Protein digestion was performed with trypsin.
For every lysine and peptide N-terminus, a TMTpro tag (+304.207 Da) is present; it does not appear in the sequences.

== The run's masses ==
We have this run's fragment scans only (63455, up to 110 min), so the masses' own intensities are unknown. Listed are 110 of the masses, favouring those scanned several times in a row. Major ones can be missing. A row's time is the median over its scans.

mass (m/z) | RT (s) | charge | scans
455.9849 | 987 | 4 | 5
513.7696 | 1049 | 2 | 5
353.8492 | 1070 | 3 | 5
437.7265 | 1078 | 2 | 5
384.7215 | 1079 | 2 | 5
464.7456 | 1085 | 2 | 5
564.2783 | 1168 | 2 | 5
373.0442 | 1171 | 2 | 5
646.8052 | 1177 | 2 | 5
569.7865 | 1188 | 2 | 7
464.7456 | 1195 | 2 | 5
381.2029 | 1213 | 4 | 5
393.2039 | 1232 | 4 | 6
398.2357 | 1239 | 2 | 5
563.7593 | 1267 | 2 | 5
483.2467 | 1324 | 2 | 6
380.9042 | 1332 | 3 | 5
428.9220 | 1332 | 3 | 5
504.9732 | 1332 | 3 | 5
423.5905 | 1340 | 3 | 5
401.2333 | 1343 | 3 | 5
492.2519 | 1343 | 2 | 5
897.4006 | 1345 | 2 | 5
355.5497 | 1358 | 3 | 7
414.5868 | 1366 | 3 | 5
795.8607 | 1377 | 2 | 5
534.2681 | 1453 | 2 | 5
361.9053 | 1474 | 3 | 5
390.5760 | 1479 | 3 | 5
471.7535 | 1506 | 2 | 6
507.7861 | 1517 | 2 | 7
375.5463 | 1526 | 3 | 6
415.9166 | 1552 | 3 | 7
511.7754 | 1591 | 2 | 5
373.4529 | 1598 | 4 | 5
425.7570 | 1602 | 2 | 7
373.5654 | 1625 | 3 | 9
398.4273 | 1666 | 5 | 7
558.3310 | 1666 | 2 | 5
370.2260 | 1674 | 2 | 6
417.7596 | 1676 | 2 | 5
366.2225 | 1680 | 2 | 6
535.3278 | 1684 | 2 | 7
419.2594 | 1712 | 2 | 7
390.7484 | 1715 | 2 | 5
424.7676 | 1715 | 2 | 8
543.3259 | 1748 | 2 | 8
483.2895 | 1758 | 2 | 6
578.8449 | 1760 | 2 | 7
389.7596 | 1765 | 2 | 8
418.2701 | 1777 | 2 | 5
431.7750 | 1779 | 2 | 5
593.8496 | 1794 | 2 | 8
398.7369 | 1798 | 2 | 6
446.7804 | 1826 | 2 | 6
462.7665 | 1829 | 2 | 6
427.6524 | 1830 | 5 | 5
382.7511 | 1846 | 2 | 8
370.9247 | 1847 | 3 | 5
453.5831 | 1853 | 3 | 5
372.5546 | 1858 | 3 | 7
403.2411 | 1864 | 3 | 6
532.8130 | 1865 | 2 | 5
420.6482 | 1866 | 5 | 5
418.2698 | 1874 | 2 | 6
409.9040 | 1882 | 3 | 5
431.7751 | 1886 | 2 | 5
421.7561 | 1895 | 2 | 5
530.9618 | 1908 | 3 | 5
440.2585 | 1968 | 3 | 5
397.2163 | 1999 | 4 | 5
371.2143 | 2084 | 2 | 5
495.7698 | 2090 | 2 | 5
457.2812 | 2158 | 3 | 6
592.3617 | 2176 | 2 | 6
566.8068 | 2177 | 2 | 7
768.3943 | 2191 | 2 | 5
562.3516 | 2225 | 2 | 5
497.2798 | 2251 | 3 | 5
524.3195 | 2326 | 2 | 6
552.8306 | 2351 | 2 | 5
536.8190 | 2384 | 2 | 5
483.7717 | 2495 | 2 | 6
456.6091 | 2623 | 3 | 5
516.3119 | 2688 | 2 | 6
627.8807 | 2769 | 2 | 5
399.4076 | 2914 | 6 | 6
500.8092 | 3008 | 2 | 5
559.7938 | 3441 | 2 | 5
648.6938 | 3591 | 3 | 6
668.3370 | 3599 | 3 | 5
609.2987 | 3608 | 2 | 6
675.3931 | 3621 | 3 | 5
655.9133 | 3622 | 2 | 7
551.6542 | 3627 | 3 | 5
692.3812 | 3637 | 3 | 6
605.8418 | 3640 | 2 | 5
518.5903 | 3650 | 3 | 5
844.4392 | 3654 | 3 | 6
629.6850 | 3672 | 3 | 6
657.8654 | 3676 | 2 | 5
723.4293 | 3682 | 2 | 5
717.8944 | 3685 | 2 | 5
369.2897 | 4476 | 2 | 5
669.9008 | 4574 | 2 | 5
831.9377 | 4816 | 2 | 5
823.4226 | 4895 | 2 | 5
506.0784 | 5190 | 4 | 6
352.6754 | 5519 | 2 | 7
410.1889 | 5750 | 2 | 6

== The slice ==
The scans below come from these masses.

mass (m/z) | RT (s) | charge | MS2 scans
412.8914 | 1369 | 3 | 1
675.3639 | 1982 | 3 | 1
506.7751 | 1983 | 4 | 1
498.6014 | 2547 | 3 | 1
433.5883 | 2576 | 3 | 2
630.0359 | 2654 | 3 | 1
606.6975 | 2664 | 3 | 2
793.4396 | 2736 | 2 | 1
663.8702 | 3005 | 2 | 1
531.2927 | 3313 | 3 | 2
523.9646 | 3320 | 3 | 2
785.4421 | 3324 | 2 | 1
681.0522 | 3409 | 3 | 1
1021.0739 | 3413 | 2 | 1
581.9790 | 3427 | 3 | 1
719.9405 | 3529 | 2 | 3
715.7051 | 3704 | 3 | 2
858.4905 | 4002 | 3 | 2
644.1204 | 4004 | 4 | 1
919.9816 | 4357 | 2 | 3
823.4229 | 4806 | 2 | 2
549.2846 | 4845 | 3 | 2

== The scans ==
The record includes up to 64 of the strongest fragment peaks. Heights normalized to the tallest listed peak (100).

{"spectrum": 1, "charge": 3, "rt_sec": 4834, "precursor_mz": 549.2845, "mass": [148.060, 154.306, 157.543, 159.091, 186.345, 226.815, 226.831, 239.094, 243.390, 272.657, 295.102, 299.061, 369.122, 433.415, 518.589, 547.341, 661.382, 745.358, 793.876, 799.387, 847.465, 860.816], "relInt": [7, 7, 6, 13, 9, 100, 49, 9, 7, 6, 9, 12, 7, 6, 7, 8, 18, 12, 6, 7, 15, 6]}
First choice: LENWPPASIADE
Conf.: very likely
Alternatives: none
Annotated peaks: 148.060 = y1, 159.091 = immonium W, 547.341 = b2, 661.382 = b3, 799.387 = y8, 847.465 = b4

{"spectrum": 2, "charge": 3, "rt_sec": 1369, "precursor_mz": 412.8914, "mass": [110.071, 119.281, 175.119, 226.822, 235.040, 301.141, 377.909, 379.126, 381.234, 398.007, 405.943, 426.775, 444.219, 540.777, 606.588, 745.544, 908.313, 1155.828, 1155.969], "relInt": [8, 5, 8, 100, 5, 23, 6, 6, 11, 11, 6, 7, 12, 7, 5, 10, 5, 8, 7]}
First choice: none found

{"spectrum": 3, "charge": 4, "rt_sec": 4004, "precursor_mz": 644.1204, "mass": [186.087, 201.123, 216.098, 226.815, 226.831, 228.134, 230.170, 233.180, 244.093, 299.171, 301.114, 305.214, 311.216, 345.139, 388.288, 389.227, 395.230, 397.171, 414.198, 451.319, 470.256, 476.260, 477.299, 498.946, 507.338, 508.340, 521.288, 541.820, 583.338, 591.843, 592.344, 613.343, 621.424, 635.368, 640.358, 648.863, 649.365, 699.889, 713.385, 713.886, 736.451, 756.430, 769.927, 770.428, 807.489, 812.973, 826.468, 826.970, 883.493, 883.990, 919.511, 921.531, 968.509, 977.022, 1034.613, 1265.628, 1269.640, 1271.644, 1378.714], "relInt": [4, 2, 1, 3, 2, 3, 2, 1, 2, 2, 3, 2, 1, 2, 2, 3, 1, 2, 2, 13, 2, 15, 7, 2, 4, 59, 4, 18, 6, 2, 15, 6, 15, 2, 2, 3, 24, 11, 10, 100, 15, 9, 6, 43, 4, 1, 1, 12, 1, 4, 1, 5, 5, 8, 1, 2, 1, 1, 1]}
First choice: TDKETNEILNADLGK
Conf.: near certain
Alternatives: none
Annotated peaks: 186.087 = int. NA, 216.098 = int. TN, 228.134 = int. LN, 244.093 = int. NE, 299.171 = int. LNA, 301.114 = int. NAD, 305.214 = intact tag, 311.216 = y3++, 345.139 = int. ETN, 414.198 = int. LNAD, 451.319 = y1, 477.299 = b3++, 508.340 = y2, 521.288 = b2, 541.820 = b4++, 583.338 = b5-H2O++, 592.344 = b5++, 621.424 = y3, 640.358 = b6-H2O++, 649.365 = b6++, 713.886 = b7++, 736.451 = y4, 770.428 = b8++, 807.489 = y5, 826.970 = b9++, 883.990 = b10++, 919.511 = b11++, 921.531 = y6, 968.509 = b12-NH3++, 977.022 = b12++, 1034.613 = y7

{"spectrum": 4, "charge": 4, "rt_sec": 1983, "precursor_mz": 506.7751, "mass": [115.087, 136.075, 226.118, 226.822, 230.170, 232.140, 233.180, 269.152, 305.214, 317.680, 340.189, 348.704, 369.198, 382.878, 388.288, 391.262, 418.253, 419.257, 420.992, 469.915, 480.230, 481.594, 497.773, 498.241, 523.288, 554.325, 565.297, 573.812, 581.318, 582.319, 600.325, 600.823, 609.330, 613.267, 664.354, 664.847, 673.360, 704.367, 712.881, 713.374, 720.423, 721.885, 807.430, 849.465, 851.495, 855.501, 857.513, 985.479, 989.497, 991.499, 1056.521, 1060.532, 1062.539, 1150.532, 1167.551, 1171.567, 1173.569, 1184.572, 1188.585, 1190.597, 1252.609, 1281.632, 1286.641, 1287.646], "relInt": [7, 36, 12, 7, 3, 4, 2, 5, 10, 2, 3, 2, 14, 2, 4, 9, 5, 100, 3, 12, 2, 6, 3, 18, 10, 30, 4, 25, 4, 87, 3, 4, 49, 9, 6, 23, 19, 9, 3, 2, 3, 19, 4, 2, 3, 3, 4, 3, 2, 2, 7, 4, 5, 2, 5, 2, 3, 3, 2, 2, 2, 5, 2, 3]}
First choice: NYPQATKDEHGR
Conf.: near certain
Alternatives: none
Annotated peaks: 136.075 = immonium Y, 226.118 = int. PQ, 232.140 = y2, 305.214 = intact tag, 369.198 = y3, 382.878 = y7+++, 391.262 = a1, 419.257 = b1, 480.230 = y4-H2O, 481.594 = y10+++, 498.241 = y4, 523.288 = y6++, 554.325 = a2, 565.297 = b2-NH3, 573.812 = y7++, 582.319 = b2, 600.325 = y8-H2O++, 600.823 = y8-NH3++, 609.330 = y8++, 613.267 = y5, 664.354 = y9-H2O++, 664.847 = y9-NH3++, 673.360 = y9++, 712.881 = y10-H2O++, 713.374 = y10-NH3++, 720.423 = int. ATKD, 721.885 = y10++, 807.430 = b4

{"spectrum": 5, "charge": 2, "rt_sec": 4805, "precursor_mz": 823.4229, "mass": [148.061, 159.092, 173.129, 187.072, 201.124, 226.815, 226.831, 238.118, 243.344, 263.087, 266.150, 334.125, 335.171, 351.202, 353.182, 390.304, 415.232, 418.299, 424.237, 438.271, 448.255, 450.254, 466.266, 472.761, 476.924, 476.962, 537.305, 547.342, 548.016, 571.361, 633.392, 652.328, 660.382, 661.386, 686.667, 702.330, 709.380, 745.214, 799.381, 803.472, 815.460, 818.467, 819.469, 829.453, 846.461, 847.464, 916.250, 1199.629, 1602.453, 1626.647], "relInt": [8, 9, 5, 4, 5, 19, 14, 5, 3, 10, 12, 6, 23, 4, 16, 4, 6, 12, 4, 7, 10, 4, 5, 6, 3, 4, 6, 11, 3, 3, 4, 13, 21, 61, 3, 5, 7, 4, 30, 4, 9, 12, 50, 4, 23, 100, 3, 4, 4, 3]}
Same neutral mass as scan 1, at another charge and at about the same time. The peaks in common include that scan's b2, b3, b4, y1 and y8.
First choice: LENWPPASIADE
Conf.: near certain
Alternatives: none
Annotated peaks: 148.061 = y1, 159.092 = immonium W, 173.129 = int. SI-CO, 187.072 = int. AD, 201.124 = int. SI, 263.087 = y2, 266.150 = int. PPA, 334.125 = y3, 353.182 = int. PPAS, 390.304 = a1, 418.299 = b1, 466.266 = int. PPASI, 537.305 = int. PPASIA, 547.342 = b2, 633.392 = a3, 661.386 = b3, 702.330 = y7, 799.381 = y8, 819.469 = a4, 829.453 = b4-H2O, 847.464 = b4, 1199.629 = b8

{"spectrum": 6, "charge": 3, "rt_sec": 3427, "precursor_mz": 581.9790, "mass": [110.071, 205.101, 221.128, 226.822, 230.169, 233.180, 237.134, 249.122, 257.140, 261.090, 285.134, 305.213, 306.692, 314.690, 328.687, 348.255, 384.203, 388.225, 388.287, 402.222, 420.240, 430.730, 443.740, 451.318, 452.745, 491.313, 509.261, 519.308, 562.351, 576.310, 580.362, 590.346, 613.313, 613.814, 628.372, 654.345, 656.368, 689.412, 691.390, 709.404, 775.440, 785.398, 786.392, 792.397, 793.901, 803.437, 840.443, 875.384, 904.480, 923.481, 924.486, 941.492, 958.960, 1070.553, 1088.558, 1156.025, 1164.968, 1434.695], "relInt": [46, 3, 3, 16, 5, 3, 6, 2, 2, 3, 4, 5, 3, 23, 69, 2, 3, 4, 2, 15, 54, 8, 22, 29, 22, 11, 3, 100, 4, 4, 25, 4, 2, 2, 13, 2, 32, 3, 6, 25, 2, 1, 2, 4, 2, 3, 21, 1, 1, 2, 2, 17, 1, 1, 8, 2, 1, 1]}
First choice: DVHFTMEEK
Conf.: near certain
Alternatives: none
Annotated peaks: 110.071 = immonium H, 221.128 = int. FT-CO, 237.134 = int. VH, 249.122 = int. FT, 257.140 = int. HF-CO, 261.090 = int. ME, 285.134 = int. HF, 305.213 = intact tag, 328.687 = b3++, 384.203 = int. VHF, 402.222 = b4++, 420.240 = b1, 443.740 = b5-H2O++, 451.318 = y1, 452.745 = b5++, 491.313 = a2, 509.261 = b6-H2O++, 519.308 = b2, 562.351 = y2-H2O, 580.362 = y2, 613.313 = y7++, 613.814 = y7++ M+1, 628.372 = a3, 656.368 = b3, 691.390 = y3-H2O, 709.404 = y3, 775.440 = a4, 803.437 = b4, 840.443 = y4, 904.480 = b5, 923.481 = y5-H2O, 924.486 = y5-H2O M+1, 941.492 = y5, 1070.553 = y6-H2O, 1088.558 = y6

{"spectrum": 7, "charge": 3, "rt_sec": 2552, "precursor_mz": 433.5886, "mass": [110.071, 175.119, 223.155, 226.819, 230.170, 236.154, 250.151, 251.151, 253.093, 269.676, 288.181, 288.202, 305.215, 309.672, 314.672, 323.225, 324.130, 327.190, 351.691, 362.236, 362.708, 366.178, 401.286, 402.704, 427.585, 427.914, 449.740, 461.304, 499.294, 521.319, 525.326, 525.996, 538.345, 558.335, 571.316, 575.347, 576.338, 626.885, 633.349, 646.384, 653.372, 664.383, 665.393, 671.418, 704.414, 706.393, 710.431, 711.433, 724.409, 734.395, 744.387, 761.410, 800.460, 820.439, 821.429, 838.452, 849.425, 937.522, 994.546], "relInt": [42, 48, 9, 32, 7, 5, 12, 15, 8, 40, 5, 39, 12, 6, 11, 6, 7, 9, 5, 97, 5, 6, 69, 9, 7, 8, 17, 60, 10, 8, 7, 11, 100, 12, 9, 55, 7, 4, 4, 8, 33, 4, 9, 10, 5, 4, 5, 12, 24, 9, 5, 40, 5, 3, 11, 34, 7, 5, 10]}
First choice: GVNAN[+0.9840]HIIR
Conf.: near certain
Alternatives: none
Annotated peaks: 110.071 = immonium H, 175.119 = y1, 223.155 = int. HI-CO, 251.151 = int. HI, 253.093 = int. N[+0.9840]H, 269.676 = y4++, 288.202 = y2, 305.215 = intact tag, 324.130 = int. AN[+0.9840]H, 327.190 = y5++, 362.236 = b1, 362.708 = y6++, 366.178 = int. N[+0.9840]HI, 401.286 = y3, 427.585 = precursor-H2O+++, 427.914 = precursor-NH3+++, 449.740 = b6++, 461.304 = b2, 521.319 = y4-NH3, 538.345 = y4, 575.347 = b3, 646.384 = b4, 653.372 = y5, 724.409 = y6, 744.387 = b5-NH3, 761.410 = b5, 821.429 = y7-NH3, 838.452 = y7, 937.522 = y8

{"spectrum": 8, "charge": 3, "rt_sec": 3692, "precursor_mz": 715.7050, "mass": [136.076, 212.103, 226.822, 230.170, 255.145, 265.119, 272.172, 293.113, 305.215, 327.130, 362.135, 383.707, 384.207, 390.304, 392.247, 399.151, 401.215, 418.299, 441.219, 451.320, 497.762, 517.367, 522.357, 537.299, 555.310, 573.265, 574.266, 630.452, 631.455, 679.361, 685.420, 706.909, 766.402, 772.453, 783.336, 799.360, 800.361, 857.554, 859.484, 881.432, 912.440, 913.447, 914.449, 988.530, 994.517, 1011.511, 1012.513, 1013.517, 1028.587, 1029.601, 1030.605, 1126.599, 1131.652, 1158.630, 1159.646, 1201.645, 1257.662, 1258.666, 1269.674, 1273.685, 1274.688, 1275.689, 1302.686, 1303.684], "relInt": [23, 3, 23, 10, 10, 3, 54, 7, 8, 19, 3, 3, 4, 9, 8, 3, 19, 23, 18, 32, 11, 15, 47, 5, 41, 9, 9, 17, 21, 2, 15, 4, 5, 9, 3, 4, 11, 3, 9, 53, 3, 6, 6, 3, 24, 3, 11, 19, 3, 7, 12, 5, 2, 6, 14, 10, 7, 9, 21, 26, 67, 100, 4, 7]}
First choice: SYPNDLYESSYAK
Conf.: near certain
Alternatives: none
Annotated peaks: 136.076 = immonium Y, 305.215 = intact tag, 327.130 = int. PND, 392.247 = b1, 451.320 = y1, 522.357 = y2, 537.299 = b2-H2O, 555.310 = b2, 685.420 = y3, 766.402 = b4, 772.453 = y4, 859.484 = y5, 881.432 = b5, 988.530 = y6, 994.517 = b6
Likely co-fragmented peptide: IVLPEGDEPR (2+, m/z 714.90): 272.172 = y2, 401.215 = y3, 517.367 = b2, 573.265 = y5, 630.452 = b3, 799.360 = y7, 912.440 = y8, 1011.511 = y9

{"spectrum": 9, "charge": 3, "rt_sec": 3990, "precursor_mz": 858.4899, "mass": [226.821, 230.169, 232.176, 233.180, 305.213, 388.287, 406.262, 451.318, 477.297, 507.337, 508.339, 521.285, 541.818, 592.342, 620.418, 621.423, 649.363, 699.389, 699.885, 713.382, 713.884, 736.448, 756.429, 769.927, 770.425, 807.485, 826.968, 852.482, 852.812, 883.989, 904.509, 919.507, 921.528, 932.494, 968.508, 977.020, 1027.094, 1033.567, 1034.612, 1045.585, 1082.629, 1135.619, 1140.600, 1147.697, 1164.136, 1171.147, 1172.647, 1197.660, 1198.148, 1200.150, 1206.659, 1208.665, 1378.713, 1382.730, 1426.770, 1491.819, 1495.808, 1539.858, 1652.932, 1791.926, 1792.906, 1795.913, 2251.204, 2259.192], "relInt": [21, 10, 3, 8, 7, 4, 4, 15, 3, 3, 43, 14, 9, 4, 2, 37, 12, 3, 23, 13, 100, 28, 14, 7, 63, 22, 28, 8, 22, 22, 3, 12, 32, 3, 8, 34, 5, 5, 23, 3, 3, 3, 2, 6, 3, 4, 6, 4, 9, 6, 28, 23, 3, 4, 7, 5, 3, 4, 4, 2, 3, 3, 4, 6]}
The same neutral mass as scan 3, at another charge and at about the same time. Shared peaks include that scan's b12++, y1, y2, y3, y4, y5, y6 and y7.
First choice: TDKETNEILNADLGK
Conf.: near certain
Alternatives: none
Annotated peaks: 305.213 = intact tag, 406.262 = b1, 451.318 = y1, 477.297 = b3++, 508.339 = y2, 521.285 = b2, 541.818 = b4++, 592.342 = b5++, 621.423 = y3, 649.363 = b6++, 713.884 = b7++, 736.448 = y4, 770.425 = b8++, 807.485 = y5, 826.968 = b9++, 852.482 = precursor-H2O+++, 852.812 = precursor-NH3+++, 883.989 = b10++, 904.509 = y6-NH3, 919.507 = b11++, 921.528 = y6, 968.508 = b12-NH3++, 977.020 = b12++, 1027.094 = y13++, 1033.567 = b13++, 1034.612 = y7, 1082.629 = b4, 1147.697 = y8, 1426.770 = b7, 1491.819 = y11, 1539.858 = b8, 1652.932 = b9

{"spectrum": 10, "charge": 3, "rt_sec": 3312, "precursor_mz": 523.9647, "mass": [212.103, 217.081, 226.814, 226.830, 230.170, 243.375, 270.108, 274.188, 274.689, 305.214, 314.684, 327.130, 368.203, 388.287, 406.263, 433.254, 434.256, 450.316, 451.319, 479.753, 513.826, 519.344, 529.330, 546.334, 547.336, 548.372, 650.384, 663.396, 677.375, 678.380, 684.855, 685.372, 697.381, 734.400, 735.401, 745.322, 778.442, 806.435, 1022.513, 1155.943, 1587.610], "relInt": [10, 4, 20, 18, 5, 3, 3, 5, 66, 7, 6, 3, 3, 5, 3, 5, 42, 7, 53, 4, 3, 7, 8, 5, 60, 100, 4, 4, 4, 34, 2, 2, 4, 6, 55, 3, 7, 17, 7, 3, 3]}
First choice: EIMGATDPK
Conf.: near certain
Alternatives: none
Annotated peaks: 217.081 = int. TD, 274.689 = y2++, 305.214 = intact tag, 406.263 = a1, 434.256 = b1, 451.319 = y1, 519.344 = a2, 529.330 = b2-H2O, 547.336 = b2, 548.372 = y2, 650.384 = a3, 663.396 = y3, 678.380 = b3, 735.401 = b4, 778.442 = a5, 806.435 = b5, 1022.513 = b7

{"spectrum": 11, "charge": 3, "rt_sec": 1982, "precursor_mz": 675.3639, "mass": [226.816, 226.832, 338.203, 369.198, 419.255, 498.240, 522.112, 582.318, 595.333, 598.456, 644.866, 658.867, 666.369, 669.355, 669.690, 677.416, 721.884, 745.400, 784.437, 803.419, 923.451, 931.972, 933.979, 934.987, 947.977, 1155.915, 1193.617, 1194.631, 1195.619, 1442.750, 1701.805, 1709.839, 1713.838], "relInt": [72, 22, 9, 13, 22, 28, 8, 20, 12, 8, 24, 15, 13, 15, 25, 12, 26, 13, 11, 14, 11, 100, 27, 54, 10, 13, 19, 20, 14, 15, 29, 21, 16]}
The same neutral mass as scan 4, in a different charge state and at about the same time. Recurring here: that scan's b1, b2, y3, y4 and y10++.
First choice: NYPQATKDEHGR
Conf.: very likely
Alternatives: none
Annotated peaks: 369.198 = y3, 419.255 = b1, 498.240 = y4, 582.318 = b2, 669.355 = precursor-H2O+++, 669.690 = precursor-NH3+++, 721.884 = y10++, 803.419 = y11++, 1442.750 = y10

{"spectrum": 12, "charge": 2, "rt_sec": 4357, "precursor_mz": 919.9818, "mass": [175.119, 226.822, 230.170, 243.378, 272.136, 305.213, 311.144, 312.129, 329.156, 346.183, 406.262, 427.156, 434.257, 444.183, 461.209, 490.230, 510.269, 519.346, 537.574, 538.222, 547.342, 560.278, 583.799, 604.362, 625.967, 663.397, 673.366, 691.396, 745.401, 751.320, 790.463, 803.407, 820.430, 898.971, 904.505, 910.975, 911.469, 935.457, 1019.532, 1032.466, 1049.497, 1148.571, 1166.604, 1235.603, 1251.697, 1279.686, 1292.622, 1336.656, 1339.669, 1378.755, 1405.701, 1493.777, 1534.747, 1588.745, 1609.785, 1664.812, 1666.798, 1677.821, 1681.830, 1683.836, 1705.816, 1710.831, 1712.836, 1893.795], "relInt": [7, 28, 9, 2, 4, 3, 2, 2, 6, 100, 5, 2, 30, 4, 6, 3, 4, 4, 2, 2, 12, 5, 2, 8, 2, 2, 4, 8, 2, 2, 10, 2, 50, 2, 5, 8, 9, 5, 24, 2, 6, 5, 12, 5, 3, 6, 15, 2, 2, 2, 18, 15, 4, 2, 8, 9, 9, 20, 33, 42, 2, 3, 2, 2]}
First choice: ELGSVNDFIVDGNR
Conf.: near certain
Alternatives: none
Annotated peaks: 175.119 = y1, 272.136 = y2-NH3, 305.213 = intact tag, 329.156 = y3-NH3, 346.183 = y3, 406.262 = a1, 434.257 = b1, 444.183 = y4-NH3, 461.209 = y4, 490.230 = int. NDFI, 519.346 = a2, 547.342 = b2, 560.278 = y5, 604.362 = b3, 663.397 = a4, 673.366 = y6, 691.396 = b4, 790.463 = b5, 803.407 = y7-NH3, 820.430 = y7, 904.505 = b6, 910.975 = precursor-H2O++, 911.469 = precursor-NH3++, 935.457 = y8, 1019.532 = b7, 1032.466 = y9-NH3, 1049.497 = y9, 1148.571 = y10, 1166.604 = b8, 1235.603 = y11, 1251.697 = a9, 1279.686 = b9, 1292.622 = y12, 1378.755 = b10, 1405.701 = y13, 1493.777 = b11

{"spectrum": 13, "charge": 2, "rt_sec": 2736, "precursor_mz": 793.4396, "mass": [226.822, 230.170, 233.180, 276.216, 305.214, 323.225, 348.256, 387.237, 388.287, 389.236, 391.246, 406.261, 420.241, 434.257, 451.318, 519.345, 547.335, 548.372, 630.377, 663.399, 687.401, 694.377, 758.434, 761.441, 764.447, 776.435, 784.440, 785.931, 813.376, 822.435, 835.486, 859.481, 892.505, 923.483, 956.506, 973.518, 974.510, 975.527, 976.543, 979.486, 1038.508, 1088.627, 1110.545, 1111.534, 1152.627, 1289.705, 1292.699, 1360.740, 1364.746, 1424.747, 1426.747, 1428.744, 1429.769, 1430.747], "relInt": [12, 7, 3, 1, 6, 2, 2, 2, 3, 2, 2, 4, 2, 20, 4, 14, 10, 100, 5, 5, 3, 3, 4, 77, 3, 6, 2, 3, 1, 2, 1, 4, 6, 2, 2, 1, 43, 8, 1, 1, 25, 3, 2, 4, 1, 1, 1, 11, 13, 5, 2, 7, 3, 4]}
Against scan 10, this peptide measures about 15.99 Da heavier. The peaks in common include scan 10's b1, b2, y1, y2 and y3. Shifted by that mass: scan 10's b3 to 694.377, b5 to 822.435, b7 to 1038.508.
First choice: EIM[+15.9949]GATDPK
Conf.: near certain
Alternatives: none
Annotated peaks: 305.214 = intact tag, 406.261 = a1, 434.257 = b1, 451.318 = y1, 519.345 = a2, 547.335 = b2, 548.372 = y2, 630.377 = b3-CH4SO, 663.399 = y3, 687.401 = b4-CH4SO, 694.377 = b3, 758.434 = b5-CH4SO, 761.441 = precursor-CH4SO++, 764.447 = y4, 784.440 = precursor-H2O++, 822.435 = b5, 835.486 = y5, 859.481 = b6-CH4SO, 892.505 = y6, 923.483 = b6, 974.510 = b7-CH4SO, 1038.508 = b7, 1088.627 = y8-CH4SO, 1152.627 = y8

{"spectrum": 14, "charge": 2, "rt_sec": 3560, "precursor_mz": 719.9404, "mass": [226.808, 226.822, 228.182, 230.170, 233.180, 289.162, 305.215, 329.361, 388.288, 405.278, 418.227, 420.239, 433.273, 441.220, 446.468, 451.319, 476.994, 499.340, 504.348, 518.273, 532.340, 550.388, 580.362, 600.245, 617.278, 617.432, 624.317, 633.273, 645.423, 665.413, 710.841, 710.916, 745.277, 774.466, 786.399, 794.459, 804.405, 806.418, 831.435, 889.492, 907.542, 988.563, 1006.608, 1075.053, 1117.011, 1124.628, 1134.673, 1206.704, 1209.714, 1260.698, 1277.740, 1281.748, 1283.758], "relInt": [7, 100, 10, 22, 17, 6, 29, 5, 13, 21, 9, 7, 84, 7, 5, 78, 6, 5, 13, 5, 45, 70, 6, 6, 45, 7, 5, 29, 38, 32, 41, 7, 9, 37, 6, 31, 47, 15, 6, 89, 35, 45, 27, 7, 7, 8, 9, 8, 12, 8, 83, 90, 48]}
First choice: QVLEDVK
Conf.: near certain
Alternatives: none
Annotated peaks: 305.215 = intact tag, 405.278 = a1, 433.273 = b1, 451.319 = y1, 504.348 = a2, 532.340 = b2, 550.388 = y2, 617.432 = a3, 645.423 = b3, 665.413 = y3, 774.466 = b4, 794.459 = y4, 889.492 = b5, 907.542 = y5, 988.563 = b6, 1006.608 = y6

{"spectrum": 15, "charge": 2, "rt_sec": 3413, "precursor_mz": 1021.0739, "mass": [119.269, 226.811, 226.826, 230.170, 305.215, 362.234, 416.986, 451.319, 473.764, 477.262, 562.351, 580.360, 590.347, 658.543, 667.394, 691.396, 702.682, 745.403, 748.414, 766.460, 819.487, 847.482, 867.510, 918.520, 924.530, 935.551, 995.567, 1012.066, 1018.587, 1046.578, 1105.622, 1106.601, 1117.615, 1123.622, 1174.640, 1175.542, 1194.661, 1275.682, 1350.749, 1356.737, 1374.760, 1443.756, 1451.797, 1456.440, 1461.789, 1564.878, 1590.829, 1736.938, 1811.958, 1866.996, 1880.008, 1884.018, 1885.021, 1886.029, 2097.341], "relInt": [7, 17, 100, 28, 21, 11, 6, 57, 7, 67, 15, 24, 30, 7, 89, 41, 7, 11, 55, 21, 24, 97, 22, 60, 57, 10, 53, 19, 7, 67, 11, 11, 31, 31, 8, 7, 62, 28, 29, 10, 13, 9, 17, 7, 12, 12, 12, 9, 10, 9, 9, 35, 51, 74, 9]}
First choice: GDLTGVAQAGTVSEK
Conf.: near certain
Alternatives: none
Annotated peaks: 305.215 = intact tag, 362.234 = b1, 451.319 = y1, 477.262 = b2, 562.351 = a3, 580.360 = y2, 590.347 = b3, 667.394 = y3, 691.396 = b4, 748.414 = b5, 766.460 = y4, 819.487 = a6, 847.482 = b6, 867.510 = y5, 918.520 = b7, 924.530 = y6, 995.567 = y7, 1012.066 = precursor-H2O++, 1018.587 = a8, 1046.578 = b8, 1105.622 = y8-H2O, 1106.601 = y8-NH3, 1117.615 = b9, 1123.622 = y8, 1174.640 = b10, 1194.661 = y9, 1275.682 = b11, 1350.749 = y11, 1356.737 = b12-H2O, 1374.760 = b12, 1451.797 = y12, 1461.789 = b13, 1564.878 = y13, 1590.829 = b14

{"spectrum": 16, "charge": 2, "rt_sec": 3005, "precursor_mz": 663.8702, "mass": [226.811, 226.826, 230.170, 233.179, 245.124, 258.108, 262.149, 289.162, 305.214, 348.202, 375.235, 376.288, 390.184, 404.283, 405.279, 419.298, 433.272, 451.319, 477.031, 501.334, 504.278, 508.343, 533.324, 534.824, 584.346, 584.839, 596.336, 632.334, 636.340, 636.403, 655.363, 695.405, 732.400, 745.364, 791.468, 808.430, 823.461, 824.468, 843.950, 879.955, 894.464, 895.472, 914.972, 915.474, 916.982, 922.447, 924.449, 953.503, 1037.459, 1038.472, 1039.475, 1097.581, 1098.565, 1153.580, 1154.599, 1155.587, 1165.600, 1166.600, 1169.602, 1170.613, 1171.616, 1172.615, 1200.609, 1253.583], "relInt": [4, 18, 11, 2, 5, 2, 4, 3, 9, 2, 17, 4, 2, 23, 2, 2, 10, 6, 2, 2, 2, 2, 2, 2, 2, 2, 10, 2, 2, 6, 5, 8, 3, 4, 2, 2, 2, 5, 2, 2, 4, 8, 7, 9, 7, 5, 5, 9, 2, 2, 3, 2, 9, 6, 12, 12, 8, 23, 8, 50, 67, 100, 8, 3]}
First choice: QYVQELSR
Conf.: very likely
Alternatives: none
Annotated peaks: 245.124 = y2-NH3, 262.149 = y2, 305.214 = intact tag, 375.235 = y3, 405.279 = a1, 433.272 = b1, 504.278 = y4, 596.336 = b2, 632.334 = y5, 655.363 = precursor-NH3++, 695.405 = b3, 823.461 = b4, 894.464 = y7

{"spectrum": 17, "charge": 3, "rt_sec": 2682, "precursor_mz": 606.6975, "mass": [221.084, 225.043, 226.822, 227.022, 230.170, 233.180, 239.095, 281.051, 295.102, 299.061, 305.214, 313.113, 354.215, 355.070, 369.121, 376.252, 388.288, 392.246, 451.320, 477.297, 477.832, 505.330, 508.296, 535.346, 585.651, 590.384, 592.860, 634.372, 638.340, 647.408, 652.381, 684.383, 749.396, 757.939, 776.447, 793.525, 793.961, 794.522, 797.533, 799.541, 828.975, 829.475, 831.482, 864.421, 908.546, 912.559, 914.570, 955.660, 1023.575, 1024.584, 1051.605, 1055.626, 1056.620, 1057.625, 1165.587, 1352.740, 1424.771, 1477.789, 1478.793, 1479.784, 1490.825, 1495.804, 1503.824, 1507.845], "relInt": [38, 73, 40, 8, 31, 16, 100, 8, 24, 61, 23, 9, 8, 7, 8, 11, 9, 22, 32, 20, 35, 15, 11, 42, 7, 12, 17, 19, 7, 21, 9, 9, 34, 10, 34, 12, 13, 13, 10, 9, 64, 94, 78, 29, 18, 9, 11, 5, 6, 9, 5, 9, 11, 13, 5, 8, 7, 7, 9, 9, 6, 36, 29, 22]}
First choice: SLEN[+0.9840]DAKK
Conf.: near certain
Alternatives: none
Annotated peaks: 305.214 = intact tag, 392.246 = b1, 451.320 = y1, 477.832 = y3++, 505.330 = b2, 535.346 = y4++, 592.860 = y5++, 634.372 = b3, 684.383 = b7++, 749.396 = b4, 864.421 = b5

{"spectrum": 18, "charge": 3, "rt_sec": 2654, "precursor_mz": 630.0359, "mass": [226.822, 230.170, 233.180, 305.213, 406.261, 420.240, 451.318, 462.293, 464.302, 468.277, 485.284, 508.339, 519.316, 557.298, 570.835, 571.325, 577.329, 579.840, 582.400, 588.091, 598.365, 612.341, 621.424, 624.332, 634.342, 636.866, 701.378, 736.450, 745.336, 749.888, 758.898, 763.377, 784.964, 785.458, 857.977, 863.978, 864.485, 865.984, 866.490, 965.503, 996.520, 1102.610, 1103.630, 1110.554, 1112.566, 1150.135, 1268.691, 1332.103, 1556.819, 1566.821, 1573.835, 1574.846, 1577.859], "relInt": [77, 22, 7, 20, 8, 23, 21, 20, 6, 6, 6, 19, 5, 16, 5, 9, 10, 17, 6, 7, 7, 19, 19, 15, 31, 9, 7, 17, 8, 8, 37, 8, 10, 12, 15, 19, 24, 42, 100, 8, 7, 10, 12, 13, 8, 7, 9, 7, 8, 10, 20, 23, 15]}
First choice: KADNDDLGK
Conf.: near certain
Alternatives: none
Annotated peaks: 305.213 = intact tag, 451.318 = y1, 462.293 = b3++, 508.339 = y2, 519.316 = b4++, 621.424 = y3, 634.342 = b6++, 736.450 = y4

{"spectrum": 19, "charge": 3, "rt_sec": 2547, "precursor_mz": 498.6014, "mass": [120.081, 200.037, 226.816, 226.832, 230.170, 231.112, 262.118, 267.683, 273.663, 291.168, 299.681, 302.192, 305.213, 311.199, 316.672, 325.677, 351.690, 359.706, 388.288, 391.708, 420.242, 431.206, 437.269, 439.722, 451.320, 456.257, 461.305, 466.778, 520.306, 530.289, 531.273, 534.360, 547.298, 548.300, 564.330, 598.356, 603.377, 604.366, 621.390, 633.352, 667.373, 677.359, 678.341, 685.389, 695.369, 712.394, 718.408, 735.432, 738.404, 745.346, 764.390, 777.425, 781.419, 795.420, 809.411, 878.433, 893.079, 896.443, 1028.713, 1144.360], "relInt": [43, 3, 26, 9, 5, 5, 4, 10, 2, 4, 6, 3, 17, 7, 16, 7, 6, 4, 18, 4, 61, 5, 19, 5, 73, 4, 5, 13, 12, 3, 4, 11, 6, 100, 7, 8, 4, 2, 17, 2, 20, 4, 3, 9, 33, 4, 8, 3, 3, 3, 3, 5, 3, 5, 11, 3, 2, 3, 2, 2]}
First choice: DQFNSM[+15.9949]K
Conf.: near certain
Alternatives: none
Annotated peaks: 120.081 = immonium F, 262.118 = int. FN, 267.683 = y2-CH4SO++, 291.168 = y2-NH3++, 299.681 = y2++, 305.213 = intact tag, 391.708 = y4-NH3++, 420.242 = b1, 451.320 = y1, 520.306 = a2, 530.289 = b2-H2O, 531.273 = b2-NH3, 534.360 = y2-CH4SO, 548.300 = b2, 598.356 = y2, 621.390 = y3-CH4SO, 667.373 = a3, 677.359 = b3-H2O, 678.341 = b3-NH3, 685.389 = y3, 695.369 = b3, 735.432 = y4-CH4SO, 781.419 = y4-H2O, 809.411 = b4, 878.433 = b5-H2O, 896.443 = b5

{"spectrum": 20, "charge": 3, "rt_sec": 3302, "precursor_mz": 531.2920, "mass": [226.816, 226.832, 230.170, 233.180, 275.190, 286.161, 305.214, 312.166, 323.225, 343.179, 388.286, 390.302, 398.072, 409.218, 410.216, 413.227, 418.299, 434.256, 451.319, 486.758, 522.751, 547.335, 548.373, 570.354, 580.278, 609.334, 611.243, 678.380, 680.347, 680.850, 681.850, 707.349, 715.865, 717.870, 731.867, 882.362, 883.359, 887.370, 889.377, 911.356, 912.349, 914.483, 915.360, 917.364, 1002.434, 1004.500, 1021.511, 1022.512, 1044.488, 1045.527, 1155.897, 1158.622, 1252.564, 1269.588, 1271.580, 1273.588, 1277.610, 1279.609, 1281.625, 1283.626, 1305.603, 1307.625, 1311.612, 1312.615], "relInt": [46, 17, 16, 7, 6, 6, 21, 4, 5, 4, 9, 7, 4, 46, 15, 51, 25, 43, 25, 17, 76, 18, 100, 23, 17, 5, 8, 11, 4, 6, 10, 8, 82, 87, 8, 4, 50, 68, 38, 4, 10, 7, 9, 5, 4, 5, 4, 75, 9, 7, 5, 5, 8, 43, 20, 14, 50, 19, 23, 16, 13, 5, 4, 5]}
Against scan 10, the neutral mass is about 21.98 Da heavier. Shared peaks include scan 10's b1, b2, b3, y1 and y2. Moved by the same mass: scan 10's b7 to 1044.488.
First choice: EIMGATDPK and a sodium ion in place of a proton (+21.982 Da), position not fixed by the fragments
Conf.: very likely
Alternatives: none
Annotated peaks: 305.214 = intact tag, 434.256 = b1, 451.319 = y1, 547.335 = b2, 548.373 = y2, 678.380 = b3, 914.483 = y6, 1044.488 = b7, 1045.527 = y7, 1158.622 = y8

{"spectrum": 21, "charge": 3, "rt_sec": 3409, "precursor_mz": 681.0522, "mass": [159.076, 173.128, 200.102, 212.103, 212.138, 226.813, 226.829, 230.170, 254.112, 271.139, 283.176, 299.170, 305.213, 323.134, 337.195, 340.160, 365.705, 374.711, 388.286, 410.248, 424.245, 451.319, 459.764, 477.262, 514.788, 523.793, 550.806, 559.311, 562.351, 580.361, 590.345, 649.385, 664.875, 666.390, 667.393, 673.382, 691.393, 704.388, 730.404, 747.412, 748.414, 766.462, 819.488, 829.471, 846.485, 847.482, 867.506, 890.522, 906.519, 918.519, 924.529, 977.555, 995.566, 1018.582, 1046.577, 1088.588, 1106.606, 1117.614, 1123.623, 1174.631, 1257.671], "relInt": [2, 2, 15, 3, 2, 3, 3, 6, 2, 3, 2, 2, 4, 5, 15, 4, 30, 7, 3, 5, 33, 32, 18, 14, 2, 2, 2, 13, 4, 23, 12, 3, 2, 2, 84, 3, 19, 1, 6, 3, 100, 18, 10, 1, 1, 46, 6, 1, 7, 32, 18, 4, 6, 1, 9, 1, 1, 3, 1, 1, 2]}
The same neutral mass as scan 15, at another charge and at about the same time. Shared peaks include that scan's y1, y2, y3, y4, y5, y6, y7 and y8.
First choice: GDLTGVAQAGTVSEK
Conf.: near certain
Alternatives: none
Annotated peaks: 159.076 = int. TG, 200.102 = int. AQ, 271.139 = int. AQA, 299.170 = int. VAQ, 305.213 = intact tag, 451.319 = y1, 477.262 = b2, 562.351 = a3, 580.361 = y2, 590.345 = b3, 649.385 = y3-H2O, 667.393 = y3, 673.382 = b4-H2O, 691.393 = b4, 730.404 = b5-H2O, 748.414 = b5, 766.462 = y4, 819.488 = a6, 829.471 = b6-H2O, 847.482 = b6, 867.506 = y5, 890.522 = a7, 906.519 = y6-H2O, 918.519 = b7, 924.529 = y6, 977.555 = y7-H2O, 995.566 = y7, 1018.582 = a8, 1046.577 = b8, 1106.606 = y8-NH3, 1117.614 = b9, 1123.623 = y8, 1174.631 = b10, 1257.671 = b11-H2O

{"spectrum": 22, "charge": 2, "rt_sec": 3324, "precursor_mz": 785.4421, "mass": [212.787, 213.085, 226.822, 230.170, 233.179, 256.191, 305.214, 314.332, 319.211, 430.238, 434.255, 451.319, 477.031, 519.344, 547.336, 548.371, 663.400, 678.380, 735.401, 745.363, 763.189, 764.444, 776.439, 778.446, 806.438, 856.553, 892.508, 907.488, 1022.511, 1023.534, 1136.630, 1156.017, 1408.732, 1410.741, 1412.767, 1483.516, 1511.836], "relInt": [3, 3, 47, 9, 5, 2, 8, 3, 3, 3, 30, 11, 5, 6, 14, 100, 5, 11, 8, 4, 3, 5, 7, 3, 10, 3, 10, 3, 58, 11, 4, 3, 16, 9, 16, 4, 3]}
The same neutral mass as scan 10, in a different charge state and at about the same time. Shared peaks include that scan's b2, b3, b4, b5, b7, y1, y2 and y3.
First choice: EIMGATDPK
Conf.: near certain
Alternatives: none
Annotated peaks: 213.085 = int. DP, 305.214 = intact tag, 434.255 = b1, 451.319 = y1, 519.344 = a2, 547.336 = b2, 548.371 = y2, 663.400 = y3, 678.380 = b3, 735.401 = b4, 764.444 = y4, 776.439 = precursor-H2O++, 778.446 = a5, 806.438 = b5, 892.508 = y6, 907.488 = b6, 1022.511 = b7, 1023.534 = y7, 1136.630 = y8

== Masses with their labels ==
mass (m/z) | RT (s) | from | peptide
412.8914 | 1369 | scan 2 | unassigned
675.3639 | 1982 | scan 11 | NYPQATKDEHGR
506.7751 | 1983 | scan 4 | NYPQATKDEHGR
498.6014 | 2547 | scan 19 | DQFNSM[+15.9949]K
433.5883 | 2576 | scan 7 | GVNAN[+0.9840]HIIR
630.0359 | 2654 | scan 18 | KADNDDLGK
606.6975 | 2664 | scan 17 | SLEN[+0.9840]DAKK
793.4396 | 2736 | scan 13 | EIM[+15.9949]GATDPK
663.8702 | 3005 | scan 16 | QYVQELSR
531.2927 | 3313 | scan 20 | EIMGATDPK, carrying a sodium ion in place of a proton (+21.982 Da) at an undetermined site
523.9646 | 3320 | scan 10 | EIMGATDPK
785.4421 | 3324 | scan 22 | EIMGATDPK
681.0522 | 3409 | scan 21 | GDLTGVAQAGTVSEK
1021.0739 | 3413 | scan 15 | GDLTGVAQAGTVSEK
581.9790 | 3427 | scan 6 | DVHFTMEEK
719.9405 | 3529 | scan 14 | QVLEDVK
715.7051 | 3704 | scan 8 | SYPNDLYESSYAK
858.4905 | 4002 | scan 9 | TDKETNEILNADLGK
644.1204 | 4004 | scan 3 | TDKETNEILNADLGK
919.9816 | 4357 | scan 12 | ELGSVNDFIVDGNR
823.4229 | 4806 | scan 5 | LENWPPASIADE
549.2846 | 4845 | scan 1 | LENWPPASIADE